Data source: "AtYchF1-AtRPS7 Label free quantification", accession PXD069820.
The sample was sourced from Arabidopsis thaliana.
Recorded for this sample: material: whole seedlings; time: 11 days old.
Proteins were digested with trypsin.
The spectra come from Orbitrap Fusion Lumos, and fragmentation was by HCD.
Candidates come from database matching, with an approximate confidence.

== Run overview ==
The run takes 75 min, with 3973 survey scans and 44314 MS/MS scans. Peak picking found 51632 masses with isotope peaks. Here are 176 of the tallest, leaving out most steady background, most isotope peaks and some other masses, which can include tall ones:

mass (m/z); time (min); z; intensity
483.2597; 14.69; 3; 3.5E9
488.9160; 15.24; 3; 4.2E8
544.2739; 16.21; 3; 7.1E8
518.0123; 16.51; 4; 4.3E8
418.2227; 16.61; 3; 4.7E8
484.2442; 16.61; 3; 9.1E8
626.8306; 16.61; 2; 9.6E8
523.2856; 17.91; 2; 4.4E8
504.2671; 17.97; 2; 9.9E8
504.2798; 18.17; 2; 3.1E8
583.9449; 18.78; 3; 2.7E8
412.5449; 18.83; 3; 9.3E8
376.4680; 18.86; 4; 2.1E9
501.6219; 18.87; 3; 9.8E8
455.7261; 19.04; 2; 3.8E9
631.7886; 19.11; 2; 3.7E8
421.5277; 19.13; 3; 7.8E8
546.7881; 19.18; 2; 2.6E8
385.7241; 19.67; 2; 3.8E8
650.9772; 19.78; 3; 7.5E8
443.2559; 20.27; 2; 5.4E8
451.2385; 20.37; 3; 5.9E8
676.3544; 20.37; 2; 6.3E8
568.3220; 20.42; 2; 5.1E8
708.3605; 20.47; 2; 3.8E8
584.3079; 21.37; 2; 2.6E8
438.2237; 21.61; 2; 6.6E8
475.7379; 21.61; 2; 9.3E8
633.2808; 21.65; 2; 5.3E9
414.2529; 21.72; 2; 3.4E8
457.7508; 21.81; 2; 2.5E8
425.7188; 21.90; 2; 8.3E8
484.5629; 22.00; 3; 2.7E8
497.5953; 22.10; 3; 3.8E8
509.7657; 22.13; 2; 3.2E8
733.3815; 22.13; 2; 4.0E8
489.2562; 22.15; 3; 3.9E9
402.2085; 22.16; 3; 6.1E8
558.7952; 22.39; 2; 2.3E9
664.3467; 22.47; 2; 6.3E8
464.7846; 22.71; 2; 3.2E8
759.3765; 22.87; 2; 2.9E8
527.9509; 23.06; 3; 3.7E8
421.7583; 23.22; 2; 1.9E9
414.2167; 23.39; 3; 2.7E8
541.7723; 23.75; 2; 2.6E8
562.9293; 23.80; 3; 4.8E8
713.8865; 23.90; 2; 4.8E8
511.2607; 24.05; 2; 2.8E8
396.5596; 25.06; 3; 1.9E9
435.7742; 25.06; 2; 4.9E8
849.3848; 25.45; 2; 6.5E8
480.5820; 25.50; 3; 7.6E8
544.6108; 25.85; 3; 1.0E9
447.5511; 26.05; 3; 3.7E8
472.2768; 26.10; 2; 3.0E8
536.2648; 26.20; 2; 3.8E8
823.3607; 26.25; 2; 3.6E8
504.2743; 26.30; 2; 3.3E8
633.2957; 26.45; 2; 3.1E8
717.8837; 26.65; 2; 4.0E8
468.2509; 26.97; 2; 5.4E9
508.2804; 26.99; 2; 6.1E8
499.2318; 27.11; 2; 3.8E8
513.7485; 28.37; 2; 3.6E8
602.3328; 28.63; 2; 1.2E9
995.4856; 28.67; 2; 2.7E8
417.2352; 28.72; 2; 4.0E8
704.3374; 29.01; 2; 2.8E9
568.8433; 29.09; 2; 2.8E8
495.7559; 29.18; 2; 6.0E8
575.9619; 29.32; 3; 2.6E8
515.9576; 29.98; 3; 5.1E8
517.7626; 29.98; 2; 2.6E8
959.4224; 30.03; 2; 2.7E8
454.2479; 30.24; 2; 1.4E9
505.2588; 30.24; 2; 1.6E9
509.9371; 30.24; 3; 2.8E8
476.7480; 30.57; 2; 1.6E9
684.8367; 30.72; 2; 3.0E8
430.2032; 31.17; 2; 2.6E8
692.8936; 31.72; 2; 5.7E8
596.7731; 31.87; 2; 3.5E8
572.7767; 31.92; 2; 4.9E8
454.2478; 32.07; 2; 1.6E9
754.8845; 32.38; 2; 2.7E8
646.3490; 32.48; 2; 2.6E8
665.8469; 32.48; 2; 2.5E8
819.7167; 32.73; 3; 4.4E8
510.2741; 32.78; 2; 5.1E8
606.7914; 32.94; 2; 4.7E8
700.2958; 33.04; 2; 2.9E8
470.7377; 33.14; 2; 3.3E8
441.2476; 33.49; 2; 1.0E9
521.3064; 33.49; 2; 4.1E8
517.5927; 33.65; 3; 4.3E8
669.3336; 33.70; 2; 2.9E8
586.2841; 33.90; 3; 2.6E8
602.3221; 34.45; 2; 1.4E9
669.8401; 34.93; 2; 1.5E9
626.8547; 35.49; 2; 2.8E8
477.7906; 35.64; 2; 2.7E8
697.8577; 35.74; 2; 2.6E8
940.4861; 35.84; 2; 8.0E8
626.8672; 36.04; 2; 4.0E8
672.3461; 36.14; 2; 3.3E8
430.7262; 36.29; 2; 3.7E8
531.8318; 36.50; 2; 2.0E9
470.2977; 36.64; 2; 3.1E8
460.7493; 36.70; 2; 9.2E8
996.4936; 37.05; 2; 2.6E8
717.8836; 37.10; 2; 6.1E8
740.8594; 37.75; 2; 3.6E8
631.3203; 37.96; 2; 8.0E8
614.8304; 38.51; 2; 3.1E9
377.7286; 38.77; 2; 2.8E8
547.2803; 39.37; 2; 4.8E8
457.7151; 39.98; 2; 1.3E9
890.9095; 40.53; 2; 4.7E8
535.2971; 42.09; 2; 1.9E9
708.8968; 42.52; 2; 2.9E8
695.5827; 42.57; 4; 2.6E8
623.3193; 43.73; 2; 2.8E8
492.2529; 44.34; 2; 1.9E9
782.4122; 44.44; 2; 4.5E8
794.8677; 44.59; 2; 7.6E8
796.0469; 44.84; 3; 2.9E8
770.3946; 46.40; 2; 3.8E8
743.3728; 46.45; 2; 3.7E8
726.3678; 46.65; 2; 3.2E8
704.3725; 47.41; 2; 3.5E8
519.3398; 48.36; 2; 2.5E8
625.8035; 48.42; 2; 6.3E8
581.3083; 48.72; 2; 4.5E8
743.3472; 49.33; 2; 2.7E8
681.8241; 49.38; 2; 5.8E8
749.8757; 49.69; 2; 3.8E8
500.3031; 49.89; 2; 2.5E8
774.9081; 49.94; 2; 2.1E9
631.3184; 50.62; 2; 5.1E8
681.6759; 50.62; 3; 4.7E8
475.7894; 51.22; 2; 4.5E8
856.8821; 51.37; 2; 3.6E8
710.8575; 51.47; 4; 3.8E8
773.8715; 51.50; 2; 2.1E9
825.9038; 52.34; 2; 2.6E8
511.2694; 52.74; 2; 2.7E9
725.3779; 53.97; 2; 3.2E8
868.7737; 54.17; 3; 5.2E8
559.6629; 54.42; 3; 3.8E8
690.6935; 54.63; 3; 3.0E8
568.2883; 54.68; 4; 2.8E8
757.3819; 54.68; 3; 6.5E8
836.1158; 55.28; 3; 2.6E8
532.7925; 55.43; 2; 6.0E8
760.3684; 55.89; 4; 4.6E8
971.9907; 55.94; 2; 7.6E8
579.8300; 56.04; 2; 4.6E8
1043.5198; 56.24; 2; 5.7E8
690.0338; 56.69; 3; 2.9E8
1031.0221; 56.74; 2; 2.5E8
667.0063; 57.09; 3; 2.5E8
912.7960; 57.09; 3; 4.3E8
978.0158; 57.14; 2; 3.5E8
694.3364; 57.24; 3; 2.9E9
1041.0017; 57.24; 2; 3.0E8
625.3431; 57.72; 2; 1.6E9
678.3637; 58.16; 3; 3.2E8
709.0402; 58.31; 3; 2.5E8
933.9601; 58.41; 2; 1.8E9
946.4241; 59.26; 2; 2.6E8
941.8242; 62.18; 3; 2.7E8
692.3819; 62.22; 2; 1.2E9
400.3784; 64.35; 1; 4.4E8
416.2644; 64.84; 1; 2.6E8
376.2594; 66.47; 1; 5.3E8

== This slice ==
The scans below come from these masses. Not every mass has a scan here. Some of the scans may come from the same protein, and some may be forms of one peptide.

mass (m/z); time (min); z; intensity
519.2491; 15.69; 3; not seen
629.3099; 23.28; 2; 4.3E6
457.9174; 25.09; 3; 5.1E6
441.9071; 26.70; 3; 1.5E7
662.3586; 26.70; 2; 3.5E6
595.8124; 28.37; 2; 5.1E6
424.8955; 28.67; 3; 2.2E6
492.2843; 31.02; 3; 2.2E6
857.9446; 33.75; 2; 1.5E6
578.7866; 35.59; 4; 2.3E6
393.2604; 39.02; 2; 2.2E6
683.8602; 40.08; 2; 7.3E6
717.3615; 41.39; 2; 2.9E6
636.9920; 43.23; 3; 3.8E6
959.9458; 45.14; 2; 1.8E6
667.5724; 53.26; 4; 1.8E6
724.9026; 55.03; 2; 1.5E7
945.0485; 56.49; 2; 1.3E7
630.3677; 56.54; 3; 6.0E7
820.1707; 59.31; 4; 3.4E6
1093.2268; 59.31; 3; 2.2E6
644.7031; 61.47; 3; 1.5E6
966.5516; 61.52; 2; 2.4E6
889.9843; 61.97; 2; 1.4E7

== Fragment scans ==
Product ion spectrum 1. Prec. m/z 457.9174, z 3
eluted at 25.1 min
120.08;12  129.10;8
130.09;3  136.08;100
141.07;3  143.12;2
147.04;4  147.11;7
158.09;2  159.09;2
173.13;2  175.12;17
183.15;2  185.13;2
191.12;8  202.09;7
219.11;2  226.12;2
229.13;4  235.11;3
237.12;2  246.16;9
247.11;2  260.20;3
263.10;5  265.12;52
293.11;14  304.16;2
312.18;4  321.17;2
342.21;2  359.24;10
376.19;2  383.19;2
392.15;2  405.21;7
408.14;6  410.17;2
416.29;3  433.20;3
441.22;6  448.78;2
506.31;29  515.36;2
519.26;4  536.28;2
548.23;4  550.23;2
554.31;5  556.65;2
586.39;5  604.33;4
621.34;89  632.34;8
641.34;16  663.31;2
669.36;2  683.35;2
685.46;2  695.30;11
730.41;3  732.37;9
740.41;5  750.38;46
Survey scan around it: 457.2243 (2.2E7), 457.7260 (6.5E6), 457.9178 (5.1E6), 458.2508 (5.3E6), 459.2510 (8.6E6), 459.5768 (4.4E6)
Proposed peptide: KFDAGIVSLEHR (prob. 90%)
Source protein: hypothetical protein (AT9943_LOCUS17657, A0A7G2F3V5)
Ion assignments: 175.12 [y1], 312.18 [y2], 441.22 [y3], 554.31 [y4], 641.34 [y5], 321.17 [y5(2+)], 740.41 [y6], 519.26 [b5], 632.34 [b6], 158.09 [y1-NH3], 120.08 [F immonium]
Probably co-isolated: YEDFIAR [z=2] - 246.16 [y2], 293.11 [b2], 359.24 [y3], 408.14 [b3], 506.31 [y4], 621.34 [y5], 750.38 [y6]

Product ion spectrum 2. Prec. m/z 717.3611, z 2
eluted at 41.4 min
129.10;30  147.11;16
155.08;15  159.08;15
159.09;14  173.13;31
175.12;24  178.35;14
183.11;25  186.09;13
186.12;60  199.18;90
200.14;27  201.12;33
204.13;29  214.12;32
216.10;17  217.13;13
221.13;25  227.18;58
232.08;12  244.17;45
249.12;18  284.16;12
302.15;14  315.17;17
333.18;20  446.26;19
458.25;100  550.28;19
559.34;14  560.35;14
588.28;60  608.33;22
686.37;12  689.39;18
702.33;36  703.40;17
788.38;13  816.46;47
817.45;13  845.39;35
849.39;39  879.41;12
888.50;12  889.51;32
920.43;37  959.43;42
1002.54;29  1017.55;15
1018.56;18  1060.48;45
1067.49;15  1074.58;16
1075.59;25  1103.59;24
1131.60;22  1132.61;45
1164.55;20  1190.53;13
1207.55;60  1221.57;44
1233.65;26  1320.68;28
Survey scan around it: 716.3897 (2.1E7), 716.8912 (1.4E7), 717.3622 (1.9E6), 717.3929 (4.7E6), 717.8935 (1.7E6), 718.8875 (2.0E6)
Proposed peptide: IIFTNGSQDPWR (prob. 99%)
Source protein: hypothetical protein (AT9943_LOCUS17657, A0A7G2F3V5)
Ion assignments: 175.12 [y1], 458.25 [y3], 788.38 [y6], 845.39 [y7], 959.43 [y8], 1060.48 [y9], 1207.55 [y10], 227.18 [b2], 1190.53 [y10-NH3], 199.18 [a2], 159.09 [W immonium]

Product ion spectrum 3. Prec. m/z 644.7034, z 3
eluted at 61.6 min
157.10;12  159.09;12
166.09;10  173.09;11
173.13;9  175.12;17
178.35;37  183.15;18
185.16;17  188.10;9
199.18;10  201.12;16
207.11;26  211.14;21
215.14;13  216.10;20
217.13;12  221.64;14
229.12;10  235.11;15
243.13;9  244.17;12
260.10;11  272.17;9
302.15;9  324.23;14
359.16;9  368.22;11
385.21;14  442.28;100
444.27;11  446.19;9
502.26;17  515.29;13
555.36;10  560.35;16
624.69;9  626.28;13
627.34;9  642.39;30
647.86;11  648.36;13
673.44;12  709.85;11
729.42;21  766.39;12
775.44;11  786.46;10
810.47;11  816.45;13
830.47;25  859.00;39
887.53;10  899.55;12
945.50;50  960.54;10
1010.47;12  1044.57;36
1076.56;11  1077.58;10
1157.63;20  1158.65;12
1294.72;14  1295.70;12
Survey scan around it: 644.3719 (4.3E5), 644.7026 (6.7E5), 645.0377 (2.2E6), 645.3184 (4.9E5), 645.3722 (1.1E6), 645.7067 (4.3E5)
Proposed peptide: (+43.01)-ATPLIVHLVDTSSLPLGR (prob. 80%)
Source protein: Thiocyanate methyltransferase 1 (HOL1, Q0WP12), if the peptide is right
Ion assignments: 175.12 [y1], 442.28 [y4], 221.64 [y4(2+)], 555.36 [y5], 642.39 [y6], 729.42 [y7], 830.47 [y8], 945.50 [y9], 1044.57 [y10], 1294.72 [y12], 647.86 [y12(2+)], 810.47 [y15(2+)], 859.00 [y16(2+)], 216.10 [b2], 775.44 [b7], 188.10 [a2], 173.13 [internal SL-CO], 183.15 [internal PL-CO], 201.12 [internal SL], 211.14 [internal PL], 324.23 [internal PLI], 385.21 [internal SSLP], 560.35 [internal PLIVH], 673.44 [internal PLIVHL], 648.36 [y12(2+) 13C]

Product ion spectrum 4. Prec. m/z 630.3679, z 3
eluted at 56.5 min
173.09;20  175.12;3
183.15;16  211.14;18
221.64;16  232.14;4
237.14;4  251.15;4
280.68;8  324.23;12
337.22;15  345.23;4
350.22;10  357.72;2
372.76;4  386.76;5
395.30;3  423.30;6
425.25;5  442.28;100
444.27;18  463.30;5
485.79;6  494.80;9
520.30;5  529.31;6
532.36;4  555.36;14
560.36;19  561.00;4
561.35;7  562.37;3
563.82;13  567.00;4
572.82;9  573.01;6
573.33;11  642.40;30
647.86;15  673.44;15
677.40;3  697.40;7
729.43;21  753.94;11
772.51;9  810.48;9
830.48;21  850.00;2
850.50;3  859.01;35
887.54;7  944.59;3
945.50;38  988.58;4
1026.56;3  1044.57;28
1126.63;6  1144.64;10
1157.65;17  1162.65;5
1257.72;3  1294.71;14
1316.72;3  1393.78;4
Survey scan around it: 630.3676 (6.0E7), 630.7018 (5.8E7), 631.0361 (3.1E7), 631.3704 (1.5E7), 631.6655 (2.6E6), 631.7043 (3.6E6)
Proposed peptide: ATPLIVHLVDTSSLPLGR (prob. 99%)
Source protein: Thiocyanate methyltransferase 1 (HOL1, Q0WP12)
Ion assignments: 175.12 [y1], 232.14 [y2], 345.23 [y3], 442.28 [y4], 221.64 [y4(2+)], 555.36 [y5], 642.40 [y6], 729.43 [y7], 830.48 [y8], 945.50 [y9], 1044.57 [y10], 1157.65 [y11], 1294.71 [y12], 647.86 [y12(2+)], 1393.78 [y13], 697.40 [y13(2+)], 753.94 [y14(2+)], 810.48 [y15(2+)], 859.01 [y16(2+)], 573.01 [y16(3+)], 173.09 [b2], 944.59 [b9], 425.25 [y4-NH3], 1026.56 [y10-H2O], 850.00 [y16-H2O(2+)], 357.72 [b7-H2O(2+)], 1316.72 [b13-H2O], 183.15 [internal PL-CO], 211.14 [internal PL], 237.14 [internal VH], 251.15 [internal HL], 324.23 [internal PLI], 350.22 [internal IVH], 423.30 [internal PLIV], 463.30 [internal LIVH], 560.36 [internal PLIVH], 673.44 [internal PLIVHL], 850.50 [y16-H2O(2+) 13C]

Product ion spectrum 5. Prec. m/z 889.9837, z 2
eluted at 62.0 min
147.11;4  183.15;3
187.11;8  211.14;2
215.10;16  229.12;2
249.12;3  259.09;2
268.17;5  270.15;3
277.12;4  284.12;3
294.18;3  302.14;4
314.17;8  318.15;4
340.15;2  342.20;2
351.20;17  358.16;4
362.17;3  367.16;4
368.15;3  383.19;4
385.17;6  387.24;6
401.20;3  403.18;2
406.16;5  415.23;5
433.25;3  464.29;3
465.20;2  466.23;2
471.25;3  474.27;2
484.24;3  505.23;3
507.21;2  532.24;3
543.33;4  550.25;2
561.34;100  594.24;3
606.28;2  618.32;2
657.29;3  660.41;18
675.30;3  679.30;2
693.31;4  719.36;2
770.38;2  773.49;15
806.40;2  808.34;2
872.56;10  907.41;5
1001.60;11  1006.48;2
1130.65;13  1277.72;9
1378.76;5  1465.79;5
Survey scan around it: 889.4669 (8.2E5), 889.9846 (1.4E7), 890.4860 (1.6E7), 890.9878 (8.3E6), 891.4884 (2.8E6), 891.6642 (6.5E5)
Proposed peptide: VDVSTFEEVLVPIGFK (prob. 99%)
Source protein: Thiocyanate methyltransferase 1 (HOL1, Q0WP12)
Ion assignments: 147.11 [y1], 294.18 [y2], 351.20 [y3], 464.29 [y4], 561.34 [y5], 660.41 [y6], 773.49 [y7], 872.56 [y8], 1001.60 [y9], 1130.65 [y10], 1277.72 [y11], 1378.76 [y12], 1465.79 [y13], 215.10 [b2], 314.17 [b3], 401.20 [b4], 907.41 [b8], 1006.48 [b9], 383.19 [b4-H2O], 484.24 [b5-H2O], 187.11 [a2], 183.15 [internal PI-CO], 211.14 [internal PI], 229.12 [internal EV], 249.12 [internal TF], 259.09 [internal EE], 268.17 [internal PIG], 277.12 [internal FE], 284.12 [internal DVS-H2O], 302.14 [internal DVS], 340.15 [internal EEV-H2O], 342.20 [internal EVL], 358.16 [internal EEV], 403.18 [internal DVST], 406.16 [internal FEE], 415.23 [internal PIGF], 465.20 [internal STFE], 471.25 [internal EEVL], 505.23 [internal FEEV], 507.21 [internal TFEE]

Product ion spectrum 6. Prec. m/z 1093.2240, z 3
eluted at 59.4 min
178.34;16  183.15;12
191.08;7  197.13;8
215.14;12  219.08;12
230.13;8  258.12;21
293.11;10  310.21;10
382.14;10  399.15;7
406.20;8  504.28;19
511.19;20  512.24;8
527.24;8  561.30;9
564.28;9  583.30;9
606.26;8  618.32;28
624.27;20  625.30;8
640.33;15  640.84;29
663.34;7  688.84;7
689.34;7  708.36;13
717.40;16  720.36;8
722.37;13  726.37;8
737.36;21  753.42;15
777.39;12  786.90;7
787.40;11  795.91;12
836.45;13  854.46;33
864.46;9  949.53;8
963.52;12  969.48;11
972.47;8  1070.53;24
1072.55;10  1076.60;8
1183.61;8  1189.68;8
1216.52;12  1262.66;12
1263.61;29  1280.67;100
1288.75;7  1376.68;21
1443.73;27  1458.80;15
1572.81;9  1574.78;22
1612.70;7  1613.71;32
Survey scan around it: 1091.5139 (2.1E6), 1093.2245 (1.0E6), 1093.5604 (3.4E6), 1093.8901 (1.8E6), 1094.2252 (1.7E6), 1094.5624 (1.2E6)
Proposed peptide: SMYELLKPDGELITLMYPITDHVGGPPYK (prob. 99%)
Source protein: Thiocyanate methyltransferase 1 (HOL1, Q0WP12)
Ion assignments: 504.28 [y4], 561.30 [y5], 618.32 [y6], 717.40 [y7], 854.46 [y8], 969.48 [y9], 1070.53 [y10], 1183.61 [y11], 1280.67 [y12], 640.84 [y12(2+)], 1443.73 [y13], 722.37 [y13(2+)], 1574.78 [y14], 219.08 [b2], 382.14 [b3], 511.19 [b4], 624.27 [b5], 737.36 [b6], 1376.68 [b12], 688.84 [b12(2+)], 795.91 [b14(2+)], 1262.66 [y12-H2O], 606.26 [b5-H2O], 1572.81 [b14-H2O], 786.90 [b14-H2O(2+)], 787.40 [b14-NH3(2+)], 191.08 [a2], 197.13 [internal IT-H2O], 215.14 [internal IT], 293.11 [internal YE], 399.15 [internal PDGE], 406.20 [internal YEL], 512.24 [internal PDGEL], 564.28 [internal PITDH], 689.34 [b12(2+) 13C]

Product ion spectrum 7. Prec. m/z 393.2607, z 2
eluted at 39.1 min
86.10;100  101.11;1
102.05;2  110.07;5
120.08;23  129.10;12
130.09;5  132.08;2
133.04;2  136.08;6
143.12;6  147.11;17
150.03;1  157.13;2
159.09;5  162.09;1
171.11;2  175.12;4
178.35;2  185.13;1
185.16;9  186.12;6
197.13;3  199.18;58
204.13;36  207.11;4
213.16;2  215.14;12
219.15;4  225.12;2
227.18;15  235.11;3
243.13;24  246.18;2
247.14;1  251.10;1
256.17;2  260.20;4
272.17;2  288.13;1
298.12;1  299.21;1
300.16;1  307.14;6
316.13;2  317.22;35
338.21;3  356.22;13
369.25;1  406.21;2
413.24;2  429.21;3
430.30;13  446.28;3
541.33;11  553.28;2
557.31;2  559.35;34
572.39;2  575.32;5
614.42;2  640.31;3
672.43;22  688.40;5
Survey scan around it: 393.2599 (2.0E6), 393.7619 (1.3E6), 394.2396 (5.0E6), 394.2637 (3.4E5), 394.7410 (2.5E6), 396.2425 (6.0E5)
Proposed peptide: LLELGLK (prob. 85%); else LLEILGK (prob. 10%)
More than one sequence is compatible with the scan.
Source protein: hypothetical protein (AT9943_LOCUS17657, A0A7G2F3V5)
Ion assignments under the best match: 147.11 [y1], 260.20 [y2], 317.22 [y3], 430.30 [y4], 559.35 [y5], 672.43 [y6], 227.18 [b2], 356.22 [b3], 129.10 [y1-H2O], 130.09 [y1-NH3], 299.21 [y3-H2O], 541.33 [y5-H2O], 338.21 [b3-H2O], 199.18 [a2], 143.12 [internal LG-CO], 171.11 [internal LG], 215.14 [internal LE-CO], 225.12 [internal LE-H2O], 243.13 [internal LE], 413.24 [internal LELG], 86.10 [L/I immonium], 101.11 [K immonium], 102.05 [E immonium]

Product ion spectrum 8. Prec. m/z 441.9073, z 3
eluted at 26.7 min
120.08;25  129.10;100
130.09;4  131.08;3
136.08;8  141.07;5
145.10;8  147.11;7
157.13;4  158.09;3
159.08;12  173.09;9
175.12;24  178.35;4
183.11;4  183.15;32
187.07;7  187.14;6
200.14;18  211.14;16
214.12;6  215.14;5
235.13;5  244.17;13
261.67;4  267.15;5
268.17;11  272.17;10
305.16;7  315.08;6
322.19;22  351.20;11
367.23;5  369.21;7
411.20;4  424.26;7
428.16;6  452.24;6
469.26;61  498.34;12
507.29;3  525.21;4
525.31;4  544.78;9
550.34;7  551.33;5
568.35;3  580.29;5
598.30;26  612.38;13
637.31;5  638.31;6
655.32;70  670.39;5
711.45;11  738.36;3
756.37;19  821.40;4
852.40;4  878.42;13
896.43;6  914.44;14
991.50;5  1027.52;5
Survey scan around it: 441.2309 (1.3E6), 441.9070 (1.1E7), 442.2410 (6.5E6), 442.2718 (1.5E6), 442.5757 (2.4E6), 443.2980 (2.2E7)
Proposed peptide: AKPLGTTGEFFR (prob. 98%)
Source protein: NADH dehydrogenase [ubiquinone] 1 beta subcomplex subunit 3-A (At2g02510, O64725) (or a close relative)
Ion assignments: 175.12 [y1], 322.19 [y2], 469.26 [y3], 235.13 [y3(2+)], 598.30 [y4], 655.32 [y5], 756.37 [y6], 914.44 [y8], 1027.52 [y9], 200.14 [b2], 568.35 [b6], 158.09 [y1-NH3], 305.16 [y2-NH3], 580.29 [y4-H2O], 637.31 [y5-H2O], 738.36 [y6-H2O], 896.43 [y8-H2O], 183.11 [b2-NH3], 550.34 [b6-H2O], 131.08 [internal GT-CO], 141.07 [internal GT-H2O], 159.08 [internal GT], 183.15 [internal PL-CO], 187.07 [internal GE], 211.14 [internal PL], 268.17 [internal PLG], 369.21 [internal PLGT], 120.08 [F immonium]

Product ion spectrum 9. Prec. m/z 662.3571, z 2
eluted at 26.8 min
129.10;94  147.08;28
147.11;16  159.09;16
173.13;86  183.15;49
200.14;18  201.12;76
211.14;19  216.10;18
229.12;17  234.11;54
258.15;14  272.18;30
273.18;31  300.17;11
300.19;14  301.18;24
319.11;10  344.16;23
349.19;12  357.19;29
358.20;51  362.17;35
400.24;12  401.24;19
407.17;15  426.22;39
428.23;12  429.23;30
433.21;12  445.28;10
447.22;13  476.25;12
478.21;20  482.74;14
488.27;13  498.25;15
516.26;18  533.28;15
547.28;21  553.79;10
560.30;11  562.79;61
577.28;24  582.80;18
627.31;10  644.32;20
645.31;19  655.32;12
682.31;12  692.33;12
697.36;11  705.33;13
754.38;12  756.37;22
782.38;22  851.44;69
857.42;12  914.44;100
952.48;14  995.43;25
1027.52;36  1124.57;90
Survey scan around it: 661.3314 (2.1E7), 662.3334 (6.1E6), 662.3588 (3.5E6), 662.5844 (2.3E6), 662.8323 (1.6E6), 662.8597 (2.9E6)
Same neutral mass as scan 8, in a different charge state and at about the same time. The peaks in common include scan 8's b2, y5, y6, y8 and y9.
Proposed peptide: AKPLGTTGEFFR (prob. 99%)
Source protein: NADH dehydrogenase [ubiquinone] 1 beta subcomplex subunit 3-A (At2g02510, O64725) (or a close relative)
Ion assignments: 655.32 [y5], 756.37 [y6], 857.42 [y7], 914.44 [y8], 1027.52 [y9], 1124.57 [y10], 562.79 [y10(2+)], 200.14 [b2], 428.23 [b9(2+)], 553.79 [y10-H2O(2+)]
Probably co-isolated: SLVAYHEVGHAVC(+57.02)GTLTPGHDAVQK [z=4] - 147.11 [y1], 201.12 [b2], 300.19 [b3], 445.28 [y4], 560.30 [y5], 697.36 [y6], 754.38 [y7], 851.44 [y8], 952.48 [y9]

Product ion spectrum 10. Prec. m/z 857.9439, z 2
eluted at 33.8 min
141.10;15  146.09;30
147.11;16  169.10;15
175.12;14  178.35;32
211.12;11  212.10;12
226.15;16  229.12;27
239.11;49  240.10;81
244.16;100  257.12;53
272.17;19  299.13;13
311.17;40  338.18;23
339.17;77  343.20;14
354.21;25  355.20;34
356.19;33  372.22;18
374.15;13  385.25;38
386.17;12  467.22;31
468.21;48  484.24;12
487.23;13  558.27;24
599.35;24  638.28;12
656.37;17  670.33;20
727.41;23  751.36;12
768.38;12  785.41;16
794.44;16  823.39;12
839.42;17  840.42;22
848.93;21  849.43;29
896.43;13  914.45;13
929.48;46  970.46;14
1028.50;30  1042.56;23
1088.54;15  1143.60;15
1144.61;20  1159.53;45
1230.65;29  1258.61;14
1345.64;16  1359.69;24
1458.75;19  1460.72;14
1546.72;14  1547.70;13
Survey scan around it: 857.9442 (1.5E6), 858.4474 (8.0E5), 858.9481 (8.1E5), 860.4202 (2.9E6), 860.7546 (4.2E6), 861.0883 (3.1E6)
Proposed peptide: QQVESTLAMQNLQPK (prob. 99%)
Source protein: Inner membrane protein ALBINO3, chloroplastic (ALB3, Q8LBP4)
Ion assignments: 147.11 [y1], 244.16 [y2], 372.22 [y3], 599.35 [y5], 727.41 [y6], 929.48 [y8], 1042.56 [y9], 1143.60 [y10], 1230.65 [y11], 1359.69 [y12], 1458.75 [y13], 257.12 [b2], 356.19 [b3], 226.15 [y2-H2O], 354.21 [y3-H2O], 355.20 [y3-NH3], 239.11 [b2-H2O], 240.10 [b2-NH3], 338.18 [b3-H2O], 339.17 [b3-NH3], 467.22 [b4-H2O], 468.21 [b4-NH3], 768.38 [b7-H2O], 839.42 [b8-H2O], 970.46 [b9-H2O], 848.93 [parent-H2O(2+)], 849.43 [parent-NH3(2+)], 229.12 [internal VE], 374.15 [internal MQN], 487.23 [internal MQNL], 1144.61 [y10 13C]

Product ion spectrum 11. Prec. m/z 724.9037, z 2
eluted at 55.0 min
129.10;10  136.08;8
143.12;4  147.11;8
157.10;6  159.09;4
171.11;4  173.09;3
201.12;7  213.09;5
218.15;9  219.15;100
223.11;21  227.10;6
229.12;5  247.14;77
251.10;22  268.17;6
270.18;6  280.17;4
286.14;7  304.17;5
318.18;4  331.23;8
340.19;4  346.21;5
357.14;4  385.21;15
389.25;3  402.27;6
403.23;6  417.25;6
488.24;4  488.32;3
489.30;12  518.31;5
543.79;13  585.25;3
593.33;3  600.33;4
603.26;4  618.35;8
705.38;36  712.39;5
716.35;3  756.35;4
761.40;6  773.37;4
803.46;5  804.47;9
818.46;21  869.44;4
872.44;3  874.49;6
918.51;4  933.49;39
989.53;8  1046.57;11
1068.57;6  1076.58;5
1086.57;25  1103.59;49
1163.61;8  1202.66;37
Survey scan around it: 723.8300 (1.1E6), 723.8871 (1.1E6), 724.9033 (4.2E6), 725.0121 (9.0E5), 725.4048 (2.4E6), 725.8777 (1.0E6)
Proposed peptide: FVVGLDISESALAK (prob. 99%)
Source protein: Thiocyanate methyltransferase 1 (HOL1, Q0WP12)
Ion assignments: 147.11 [y1], 218.15 [y2], 331.23 [y3], 402.27 [y4], 489.30 [y5], 618.35 [y6], 705.38 [y7], 818.46 [y8], 933.49 [y9], 1046.57 [y10], 1103.59 [y11], 1202.66 [y12], 247.14 [b2], 346.21 [b3], 403.23 [b4], 129.10 [y1-H2O], 201.12 [y2-NH3], 600.33 [y6-H2O], 1086.57 [y11-NH3], 543.79 [y11-NH3(2+)], 219.15 [a2], 143.12 [internal GL-CO], 157.10 [internal VG], 171.11 [internal GL], 229.12 [internal LD], 270.18 [internal VGL], 286.14 [internal GLD], 385.21 [internal VGLD]

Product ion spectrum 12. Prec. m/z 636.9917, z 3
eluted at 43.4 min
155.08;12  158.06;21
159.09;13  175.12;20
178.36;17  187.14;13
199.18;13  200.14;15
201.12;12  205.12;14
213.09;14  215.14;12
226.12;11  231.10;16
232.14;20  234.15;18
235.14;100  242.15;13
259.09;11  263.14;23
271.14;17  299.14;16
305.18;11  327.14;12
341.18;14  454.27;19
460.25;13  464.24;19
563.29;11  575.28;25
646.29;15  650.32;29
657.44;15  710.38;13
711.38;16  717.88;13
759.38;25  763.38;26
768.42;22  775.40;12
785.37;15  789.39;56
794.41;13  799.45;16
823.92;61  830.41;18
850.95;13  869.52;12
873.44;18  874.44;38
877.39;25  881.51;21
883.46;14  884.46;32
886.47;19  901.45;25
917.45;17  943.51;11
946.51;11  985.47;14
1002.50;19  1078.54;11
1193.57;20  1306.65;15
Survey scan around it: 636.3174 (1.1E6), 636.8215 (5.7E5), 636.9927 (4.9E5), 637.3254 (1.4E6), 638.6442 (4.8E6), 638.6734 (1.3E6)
Proposed peptide: YVPDKLDESVLWTESK (prob. 99%)
Source protein: Ricin B-like lectin EULS3 (EULS3, Q945P1)
Ion assignments: 234.15 [y2], 464.24 [y4], 650.32 [y5], 1078.54 [y9], 1193.57 [y10], 1306.65 [y11], 717.88 [y12(2+)], 775.40 [y13(2+)], 823.92 [y14(2+)], 263.14 [b2], 235.14 [a2], 341.18 [internal PDK], 454.27 [internal PDKL], 159.09 [W immonium]

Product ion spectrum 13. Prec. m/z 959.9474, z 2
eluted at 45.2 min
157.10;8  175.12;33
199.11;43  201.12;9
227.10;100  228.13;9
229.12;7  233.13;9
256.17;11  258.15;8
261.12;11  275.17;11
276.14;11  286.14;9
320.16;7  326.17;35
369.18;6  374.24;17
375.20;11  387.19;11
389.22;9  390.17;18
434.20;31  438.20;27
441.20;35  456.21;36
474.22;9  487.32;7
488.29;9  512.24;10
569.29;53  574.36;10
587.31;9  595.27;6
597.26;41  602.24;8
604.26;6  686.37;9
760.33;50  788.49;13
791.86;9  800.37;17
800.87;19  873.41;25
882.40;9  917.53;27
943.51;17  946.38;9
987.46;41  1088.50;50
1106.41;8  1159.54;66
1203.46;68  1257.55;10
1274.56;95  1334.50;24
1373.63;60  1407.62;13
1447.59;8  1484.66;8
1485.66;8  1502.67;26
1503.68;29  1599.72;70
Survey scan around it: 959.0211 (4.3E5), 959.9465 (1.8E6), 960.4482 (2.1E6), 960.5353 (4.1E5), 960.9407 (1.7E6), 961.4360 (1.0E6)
Proposed peptide: GVYPEVDATNLYYGSDR (prob. 99%)
Source protein: hypothetical protein (AT9943_LOCUS17657, A0A7G2F3V5)
Ion assignments: 175.12 [y1], 434.20 [y4], 597.26 [y5], 760.33 [y6], 873.41 [y7], 987.46 [y8], 1088.50 [y9], 1159.54 [y10], 1274.56 [y11], 1373.63 [y12], 1502.67 [y13], 1599.72 [y14], 800.37 [y14(2+)], 157.10 [b2], 320.16 [b3], 1257.55 [y11-NH3], 1484.66 [y13-H2O], 791.86 [y14-NH3(2+)], 199.11 [internal PE-CO], 201.12 [internal EV-CO], 227.10 [internal PE], 228.13 [internal NL], 229.12 [internal EV], 233.13 [internal YP-CO], 261.12 [internal YP], 286.14 [internal VDA], 326.17 [internal PEV], 387.19 [internal VDAT], 390.17 [internal YPE], 441.20 [internal PEVD], 512.24 [internal PEVDA], 800.87 [y14(2+) 13C], 1485.66 [y13-H2O 13C], 1503.68 [y13 13C]

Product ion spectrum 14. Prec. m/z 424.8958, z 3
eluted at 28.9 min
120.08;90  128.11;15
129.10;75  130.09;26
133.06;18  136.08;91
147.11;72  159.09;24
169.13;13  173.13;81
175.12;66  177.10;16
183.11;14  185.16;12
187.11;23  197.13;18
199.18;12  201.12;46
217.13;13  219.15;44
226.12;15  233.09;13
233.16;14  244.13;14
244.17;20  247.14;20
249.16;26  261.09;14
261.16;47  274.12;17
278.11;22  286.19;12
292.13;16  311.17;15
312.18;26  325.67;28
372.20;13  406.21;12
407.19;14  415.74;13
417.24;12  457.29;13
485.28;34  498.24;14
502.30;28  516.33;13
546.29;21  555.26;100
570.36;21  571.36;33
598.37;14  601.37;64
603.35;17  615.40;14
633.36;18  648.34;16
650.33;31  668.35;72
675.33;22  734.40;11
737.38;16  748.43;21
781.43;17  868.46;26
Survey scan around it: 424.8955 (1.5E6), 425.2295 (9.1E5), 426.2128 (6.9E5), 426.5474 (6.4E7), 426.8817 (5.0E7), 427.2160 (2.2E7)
Proposed peptide: VTGFSIIGGEHR (prob. 99%)
Source protein: Abscisic acid receptor PYR1 (PYR1, O49686)
Ion assignments: 175.12 [y1], 312.18 [y2], 498.24 [y4], 555.26 [y5], 668.35 [y6], 781.43 [y7], 868.46 [y8], 201.12 [b2], 650.33 [y6-H2O], 325.67 [y6-H2O(2+)], 183.11 [b2-H2O], 173.13 [a2], 274.12 [internal GFS-H2O], 292.13 [internal GFS], 120.08 [F immonium]

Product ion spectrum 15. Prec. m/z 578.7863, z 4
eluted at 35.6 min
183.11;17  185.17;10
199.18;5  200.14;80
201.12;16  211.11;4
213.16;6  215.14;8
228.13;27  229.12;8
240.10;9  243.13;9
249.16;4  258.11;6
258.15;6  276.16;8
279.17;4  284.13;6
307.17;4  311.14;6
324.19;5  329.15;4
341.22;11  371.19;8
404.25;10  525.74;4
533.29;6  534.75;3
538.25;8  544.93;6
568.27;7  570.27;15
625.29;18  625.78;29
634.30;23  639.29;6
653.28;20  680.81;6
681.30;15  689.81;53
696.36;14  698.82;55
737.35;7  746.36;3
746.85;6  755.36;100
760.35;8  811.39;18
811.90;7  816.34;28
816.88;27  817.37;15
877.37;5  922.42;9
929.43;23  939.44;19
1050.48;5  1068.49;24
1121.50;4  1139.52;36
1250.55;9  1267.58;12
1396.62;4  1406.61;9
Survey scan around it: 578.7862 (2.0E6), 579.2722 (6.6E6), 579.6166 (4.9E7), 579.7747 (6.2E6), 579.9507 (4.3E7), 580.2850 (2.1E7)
Proposed peptide: VILAPADPSDEAQHWYKDEK (prob. 60%)
Source protein: Ricin B-like lectin EULS3 (EULS3, Q945P1), if the peptide is right
Ion assignments: 276.16 [y2], 639.29 [y16(3+)], 1050.48 [y18(2+)], 213.16 [b2], 258.15 [y2-H2O], 185.17 [a2]
Probably co-isolated: NLIEQAEQDYEKEK [z=3] - 228.13 [b2], 341.22 [b3], 404.25 [y3], 533.29 [y4], 696.36 [y5], 811.39 [y6], 939.44 [y7], 1068.49 [y8], 1139.52 [y9], 1267.58 [y10], 1396.62 [y11]

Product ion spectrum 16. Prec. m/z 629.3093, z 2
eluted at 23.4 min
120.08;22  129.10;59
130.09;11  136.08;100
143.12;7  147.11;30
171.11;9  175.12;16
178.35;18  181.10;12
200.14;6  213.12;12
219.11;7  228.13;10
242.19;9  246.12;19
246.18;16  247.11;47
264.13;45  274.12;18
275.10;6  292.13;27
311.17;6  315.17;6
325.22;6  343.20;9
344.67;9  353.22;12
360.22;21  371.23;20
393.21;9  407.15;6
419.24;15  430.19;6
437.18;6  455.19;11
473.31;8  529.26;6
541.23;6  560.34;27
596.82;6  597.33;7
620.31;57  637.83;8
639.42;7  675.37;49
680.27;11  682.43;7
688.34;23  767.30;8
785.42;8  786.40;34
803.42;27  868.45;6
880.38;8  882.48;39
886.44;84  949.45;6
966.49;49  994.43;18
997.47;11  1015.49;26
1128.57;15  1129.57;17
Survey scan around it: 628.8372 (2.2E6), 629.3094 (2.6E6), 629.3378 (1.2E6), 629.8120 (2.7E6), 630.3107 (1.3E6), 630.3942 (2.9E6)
Proposed peptide: QYYQDSLNVK (prob. 99%)
Source protein: hypothetical protein (AT9943_LOCUS17657, A0A7G2F3V5)
Ion assignments: 147.11 [y1], 246.18 [y2], 360.22 [y3], 473.31 [y4], 560.34 [y5], 675.37 [y6], 803.42 [y7], 966.49 [y8], 292.13 [b2], 455.19 [b3], 129.10 [y1-H2O], 130.09 [y1-NH3], 343.20 [y3-NH3], 785.42 [y7-H2O], 786.40 [y7-NH3], 393.21 [y7-H2O(2+)], 949.45 [y8-NH3], 274.12 [b2-H2O], 275.10 [b2-NH3], 437.18 [b3-H2O], 680.27 [b5-H2O], 767.30 [b6-H2O], 880.38 [b7-H2O], 994.43 [b8-H2O], 264.13 [a2], 620.31 [parent-H2O(2+)], 200.14 [internal LN-CO], 228.13 [internal LN], 315.17 [internal SLN], 407.15 [internal YQD], 430.19 [internal DSLN], 136.08 [Y immonium]

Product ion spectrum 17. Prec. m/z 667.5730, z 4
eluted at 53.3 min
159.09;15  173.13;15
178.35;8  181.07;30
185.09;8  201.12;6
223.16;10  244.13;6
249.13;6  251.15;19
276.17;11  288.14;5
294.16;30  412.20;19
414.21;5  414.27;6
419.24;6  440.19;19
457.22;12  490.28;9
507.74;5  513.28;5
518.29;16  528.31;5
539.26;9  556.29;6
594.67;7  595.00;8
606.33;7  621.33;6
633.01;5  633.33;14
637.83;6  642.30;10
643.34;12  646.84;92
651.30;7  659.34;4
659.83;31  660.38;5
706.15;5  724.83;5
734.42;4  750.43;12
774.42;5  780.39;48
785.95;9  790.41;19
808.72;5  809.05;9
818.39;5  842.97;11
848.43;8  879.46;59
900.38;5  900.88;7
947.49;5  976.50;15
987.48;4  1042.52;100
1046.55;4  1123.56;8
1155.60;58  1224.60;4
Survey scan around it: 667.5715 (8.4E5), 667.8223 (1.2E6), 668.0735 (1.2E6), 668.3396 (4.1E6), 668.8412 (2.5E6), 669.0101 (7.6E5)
Proposed peptide: SGVPESHPLEHSWTFWFDNPAVK (prob. 90%)
Source protein: Eukaryotic translation initiation factor 4E-1 (EIF4E1, O23252)
Ion assignments: 414.27 [y4], 528.31 [y5], 643.34 [y6], 790.41 [y7], 976.50 [y8], 1123.56 [y9], 1224.60 [y10], 987.48 [y16(2+)], 808.72 [y20(3+)], 244.13 [b3], 159.09 [W immonium], 809.05 [y20(3+) 13C]

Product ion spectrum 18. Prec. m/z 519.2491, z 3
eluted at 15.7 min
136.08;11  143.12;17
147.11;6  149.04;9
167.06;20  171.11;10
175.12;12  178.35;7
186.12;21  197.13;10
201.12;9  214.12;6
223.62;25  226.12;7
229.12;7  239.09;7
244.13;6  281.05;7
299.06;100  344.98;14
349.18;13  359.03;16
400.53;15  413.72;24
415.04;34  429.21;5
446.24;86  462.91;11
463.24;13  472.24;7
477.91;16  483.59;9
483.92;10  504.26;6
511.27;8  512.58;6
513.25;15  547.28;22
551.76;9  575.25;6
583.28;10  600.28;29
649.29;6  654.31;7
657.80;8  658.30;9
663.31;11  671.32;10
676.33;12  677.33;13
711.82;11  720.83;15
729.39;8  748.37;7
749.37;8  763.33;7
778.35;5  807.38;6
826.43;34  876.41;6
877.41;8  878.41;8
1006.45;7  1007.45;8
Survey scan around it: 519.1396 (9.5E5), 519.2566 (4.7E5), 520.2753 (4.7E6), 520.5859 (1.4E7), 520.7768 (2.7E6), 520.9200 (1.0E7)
Proposed peptide: QLDPGSC(+57.02)SSLHAQR (prob. 75%); else FKNLDMEEEMIR selected as M+1 (prob. 5%)
More than one sequence is compatible with the scan.
Source protein: Abscisic acid receptor PYR1 (PYR1, O49686), if the peptide is right
Ion assignments under the best match: 175.12 [y1], 511.27 [y4], 551.76 [y10(2+)], 600.28 [y11(2+)], 400.53 [y11(3+)], 657.80 [y12(2+)], 513.25 [parent-H2O(3+)], 658.30 [y12(2+) 13C]

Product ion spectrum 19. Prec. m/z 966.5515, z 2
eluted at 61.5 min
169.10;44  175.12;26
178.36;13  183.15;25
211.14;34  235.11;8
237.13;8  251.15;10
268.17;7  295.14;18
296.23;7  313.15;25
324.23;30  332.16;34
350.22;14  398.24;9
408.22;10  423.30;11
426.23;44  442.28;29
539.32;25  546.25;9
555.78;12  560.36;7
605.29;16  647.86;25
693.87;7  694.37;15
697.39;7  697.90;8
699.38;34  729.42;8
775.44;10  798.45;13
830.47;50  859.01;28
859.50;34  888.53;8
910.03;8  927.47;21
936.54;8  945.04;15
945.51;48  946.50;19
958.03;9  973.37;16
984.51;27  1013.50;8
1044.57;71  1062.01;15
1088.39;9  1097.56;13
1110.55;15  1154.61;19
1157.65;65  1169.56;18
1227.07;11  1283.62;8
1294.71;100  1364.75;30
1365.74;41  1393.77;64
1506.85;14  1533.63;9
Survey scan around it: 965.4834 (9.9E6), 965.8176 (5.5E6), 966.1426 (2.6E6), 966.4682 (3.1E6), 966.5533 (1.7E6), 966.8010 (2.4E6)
Against scan 4, the neutral mass is about 43.01 Da heavier. The peaks in common include scan 4's y8, y10, y11, y12, y12(2+), y13, y13(2+) and y16(2+).
Proposed peptide: (+43.01)-ATPLIVHLVDTSSLPLGR (prob. 85%)
Source protein: Thiocyanate methyltransferase 1 (HOL1, Q0WP12)
Ion assignments: 175.12 [y1], 442.28 [y4], 729.42 [y7], 830.47 [y8], 1044.57 [y10], 1157.65 [y11], 1294.71 [y12], 647.86 [y12(2+)], 1393.77 [y13], 697.39 [y13(2+)], 1506.85 [y14], 859.01 [y16(2+)], 313.15 [b3], 426.23 [b4], 539.32 [b5], 775.44 [b7], 888.53 [b8], 295.14 [b3-H2O], 408.22 [b4-H2O], 398.24 [a4], 958.03 [parent-NH3(2+)], 183.15 [internal PL-CO], 211.14 [internal PL], 237.13 [internal VH], 251.15 [internal HL], 268.17 [internal PLG], 324.23 [internal PLI], 350.22 [internal IVH], 423.30 [internal PLIV], 560.36 [internal PLIVH], 859.50 [y16(2+) 13C]

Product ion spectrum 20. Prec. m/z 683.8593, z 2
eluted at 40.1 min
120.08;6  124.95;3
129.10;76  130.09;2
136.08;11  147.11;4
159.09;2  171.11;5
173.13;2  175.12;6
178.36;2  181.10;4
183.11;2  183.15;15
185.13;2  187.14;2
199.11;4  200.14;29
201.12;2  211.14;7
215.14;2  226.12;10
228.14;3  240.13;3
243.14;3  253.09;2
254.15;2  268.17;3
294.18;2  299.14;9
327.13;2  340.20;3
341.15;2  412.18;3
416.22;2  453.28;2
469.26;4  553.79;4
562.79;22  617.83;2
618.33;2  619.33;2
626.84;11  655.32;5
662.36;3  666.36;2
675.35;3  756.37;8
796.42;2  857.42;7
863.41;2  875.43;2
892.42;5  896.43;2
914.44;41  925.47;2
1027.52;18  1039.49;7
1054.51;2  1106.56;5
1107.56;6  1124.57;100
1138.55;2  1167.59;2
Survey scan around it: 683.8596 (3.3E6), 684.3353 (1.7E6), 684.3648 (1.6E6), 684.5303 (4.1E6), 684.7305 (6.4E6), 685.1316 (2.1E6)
Compared with scan 8, this peptide measures about 43.00 Da heavier. The peaks in common include that scan's y1, y3, y5, y6, y8 and y9. Moved by the same mass: scan 8's b2 to 243.14.
Proposed peptide: (+43.01)-AKPLGTTGEFFR (prob. 85%)
Source protein: NADH dehydrogenase [ubiquinone] 1 beta subcomplex subunit 3-A (At2g02510, O64725) (or a close relative)
Ion assignments: 175.12 [y1], 469.26 [y3], 655.32 [y5], 756.37 [y6], 857.42 [y7], 914.44 [y8], 1027.52 [y9], 1124.57 [y10], 562.79 [y10(2+)], 626.84 [y11(2+)], 243.14 [b2], 340.20 [b3], 453.28 [b4], 896.43 [y8-H2O], 1106.56 [y10-H2O], 1107.56 [y10-NH3], 553.79 [y10-H2O(2+)], 617.83 [y11-H2O(2+)], 226.12 [b2-NH3], 675.35 [parent-NH3(2+)], 171.11 [internal LG], 183.15 [internal PL-CO], 211.14 [internal PL], 268.17 [internal PLG], 120.08 [F immonium], 618.33 [y11-H2O(2+) 13C]

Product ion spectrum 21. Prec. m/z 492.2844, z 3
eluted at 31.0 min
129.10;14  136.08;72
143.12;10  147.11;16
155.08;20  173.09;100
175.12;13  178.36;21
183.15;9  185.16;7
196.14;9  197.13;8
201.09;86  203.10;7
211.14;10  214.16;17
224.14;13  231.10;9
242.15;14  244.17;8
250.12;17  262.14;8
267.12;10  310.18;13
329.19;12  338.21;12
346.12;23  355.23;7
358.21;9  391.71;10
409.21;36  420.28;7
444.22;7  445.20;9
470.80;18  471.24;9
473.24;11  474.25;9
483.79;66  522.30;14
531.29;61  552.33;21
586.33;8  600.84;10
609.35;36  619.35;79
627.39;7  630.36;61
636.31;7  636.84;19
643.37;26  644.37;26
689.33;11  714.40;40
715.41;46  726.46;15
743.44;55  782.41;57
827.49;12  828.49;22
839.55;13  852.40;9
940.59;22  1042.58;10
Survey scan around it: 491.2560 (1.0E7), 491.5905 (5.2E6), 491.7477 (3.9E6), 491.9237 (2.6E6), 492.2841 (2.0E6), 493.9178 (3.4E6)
Proposed peptide: SGINYTIVRPGGLK (prob. 99%)
Source protein: Uncharacterized protein At2g34460, chloroplastic (At2g34460, Q8H124)
Ion assignments: 147.11 [y1], 627.39 [y6], 726.46 [y7], 839.55 [y8], 420.28 [y8(2+)], 940.59 [y9], 470.80 [y9(2+)], 552.33 [y10(2+)], 609.35 [y11(2+)], 129.10 [y1-H2O], 600.84 [y11-NH3(2+)], 136.08 [Y immonium]
Probably co-isolated: AEYPIFDK [z=2] - 201.09 [b2], 262.14 [y2], 409.21 [y3], 522.30 [y4], 619.35 [y5], 782.41 [y6]

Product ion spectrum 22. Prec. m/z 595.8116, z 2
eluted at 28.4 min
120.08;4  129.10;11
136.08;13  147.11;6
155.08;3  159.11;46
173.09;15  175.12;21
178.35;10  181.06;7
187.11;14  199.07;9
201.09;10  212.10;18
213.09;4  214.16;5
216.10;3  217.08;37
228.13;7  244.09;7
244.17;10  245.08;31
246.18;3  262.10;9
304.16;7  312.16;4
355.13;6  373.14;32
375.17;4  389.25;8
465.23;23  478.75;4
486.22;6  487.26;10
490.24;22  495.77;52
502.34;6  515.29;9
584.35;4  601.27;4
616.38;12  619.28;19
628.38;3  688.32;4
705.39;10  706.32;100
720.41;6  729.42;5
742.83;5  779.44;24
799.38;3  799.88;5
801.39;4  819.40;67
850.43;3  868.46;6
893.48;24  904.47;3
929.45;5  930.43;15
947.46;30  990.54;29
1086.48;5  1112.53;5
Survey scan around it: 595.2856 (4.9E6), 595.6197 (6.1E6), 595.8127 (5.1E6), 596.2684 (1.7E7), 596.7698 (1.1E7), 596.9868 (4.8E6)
Proposed peptide: AEPNYNLTIR (prob. 99%)
Source protein: Ricin B-like lectin EULS3 (EULS3, Q945P1)
Ion assignments: 175.12 [y1], 389.25 [y3], 502.34 [y4], 616.38 [y5], 779.44 [y6], 893.48 [y7], 990.54 [y8], 495.77 [y8(2+)], 201.09 [b2], 487.26 [y8-NH3(2+)], 173.09 [a2], 375.17 [internal PNY], 136.08 [Y immonium]

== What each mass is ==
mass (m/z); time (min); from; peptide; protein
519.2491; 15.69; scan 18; QLDPGSC(+57.02)SSLHAQR (uncertain); PYR1, if the peptide is right
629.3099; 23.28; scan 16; QYYQDSLNVK; hypothetical protein (A0A7G2F3V5)
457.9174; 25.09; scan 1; KFDAGIVSLEHR; hypothetical protein (A0A7G2F3V5)
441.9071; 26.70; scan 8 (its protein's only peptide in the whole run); AKPLGTTGEFFR; At2g02510 (or a close relative) (rests on one peptide)
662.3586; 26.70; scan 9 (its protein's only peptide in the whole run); AKPLGTTGEFFR; At2g02510 (or a close relative) (rests on one peptide)
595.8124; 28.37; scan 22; AEPNYNLTIR; EULS3
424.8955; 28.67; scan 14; VTGFSIIGGEHR; PYR1
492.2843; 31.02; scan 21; SGINYTIVRPGGLK; At2g34460
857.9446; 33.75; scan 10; QQVESTLAMQNLQPK; ALB3
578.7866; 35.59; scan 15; VILAPADPSDEAQHWYKDEK (uncertain); EULS3, if the peptide is right
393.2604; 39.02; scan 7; LLELGLK; hypothetical protein (A0A7G2F3V5)
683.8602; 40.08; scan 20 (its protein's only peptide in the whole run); (+43.01)-AKPLGTTGEFFR; At2g02510 (or a close relative) (rests on one peptide)
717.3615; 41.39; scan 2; IIFTNGSQDPWR; hypothetical protein (A0A7G2F3V5)
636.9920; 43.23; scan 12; YVPDKLDESVLWTESK; EULS3
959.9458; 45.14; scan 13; GVYPEVDATNLYYGSDR; hypothetical protein (A0A7G2F3V5)
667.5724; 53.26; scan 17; SGVPESHPLEHSWTFWFDNPAVK; EIF4E1
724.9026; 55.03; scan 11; FVVGLDISESALAK; HOL1
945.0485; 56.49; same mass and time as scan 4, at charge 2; ATPLIVHLVDTSSLPLGR; HOL1
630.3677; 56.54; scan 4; ATPLIVHLVDTSSLPLGR; HOL1
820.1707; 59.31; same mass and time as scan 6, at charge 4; SMYELLKPDGELITLMYPITDHVGGPPYK; HOL1
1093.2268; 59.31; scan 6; SMYELLKPDGELITLMYPITDHVGGPPYK; HOL1
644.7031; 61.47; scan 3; (+43.01)-ATPLIVHLVDTSSLPLGR (uncertain); HOL1, if the peptide is right
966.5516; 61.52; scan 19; (+43.01)-ATPLIVHLVDTSSLPLGR; HOL1
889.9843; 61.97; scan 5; VDVSTFEEVLVPIGFK; HOL1

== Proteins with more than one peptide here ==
- Scans 1, 2, 7, 13 and 16: 5 peptides of hypothetical protein (AT9943_LOCUS17657, A0A7G2F3V5). These scans cover residues 107-118, 151-160, 235-241, 401-412 and 839-855 of its 948 residues.
- Scans 4, 5, 6, 11 and 19: 4 peptides of Thiocyanate methyltransferase 1 (HOL1, Q0WP12). These scans cover residues 52-69, 90-103 and 156-200 of its 227 residues. Scan 3 may belong here too.
- Scans 12 and 22: 2 peptides of Ricin B-like lectin EULS3 (EULS3, Q945P1). These scans cover residues 175-184 and 247-262 of its 317 residues. Scan 15 may belong here too.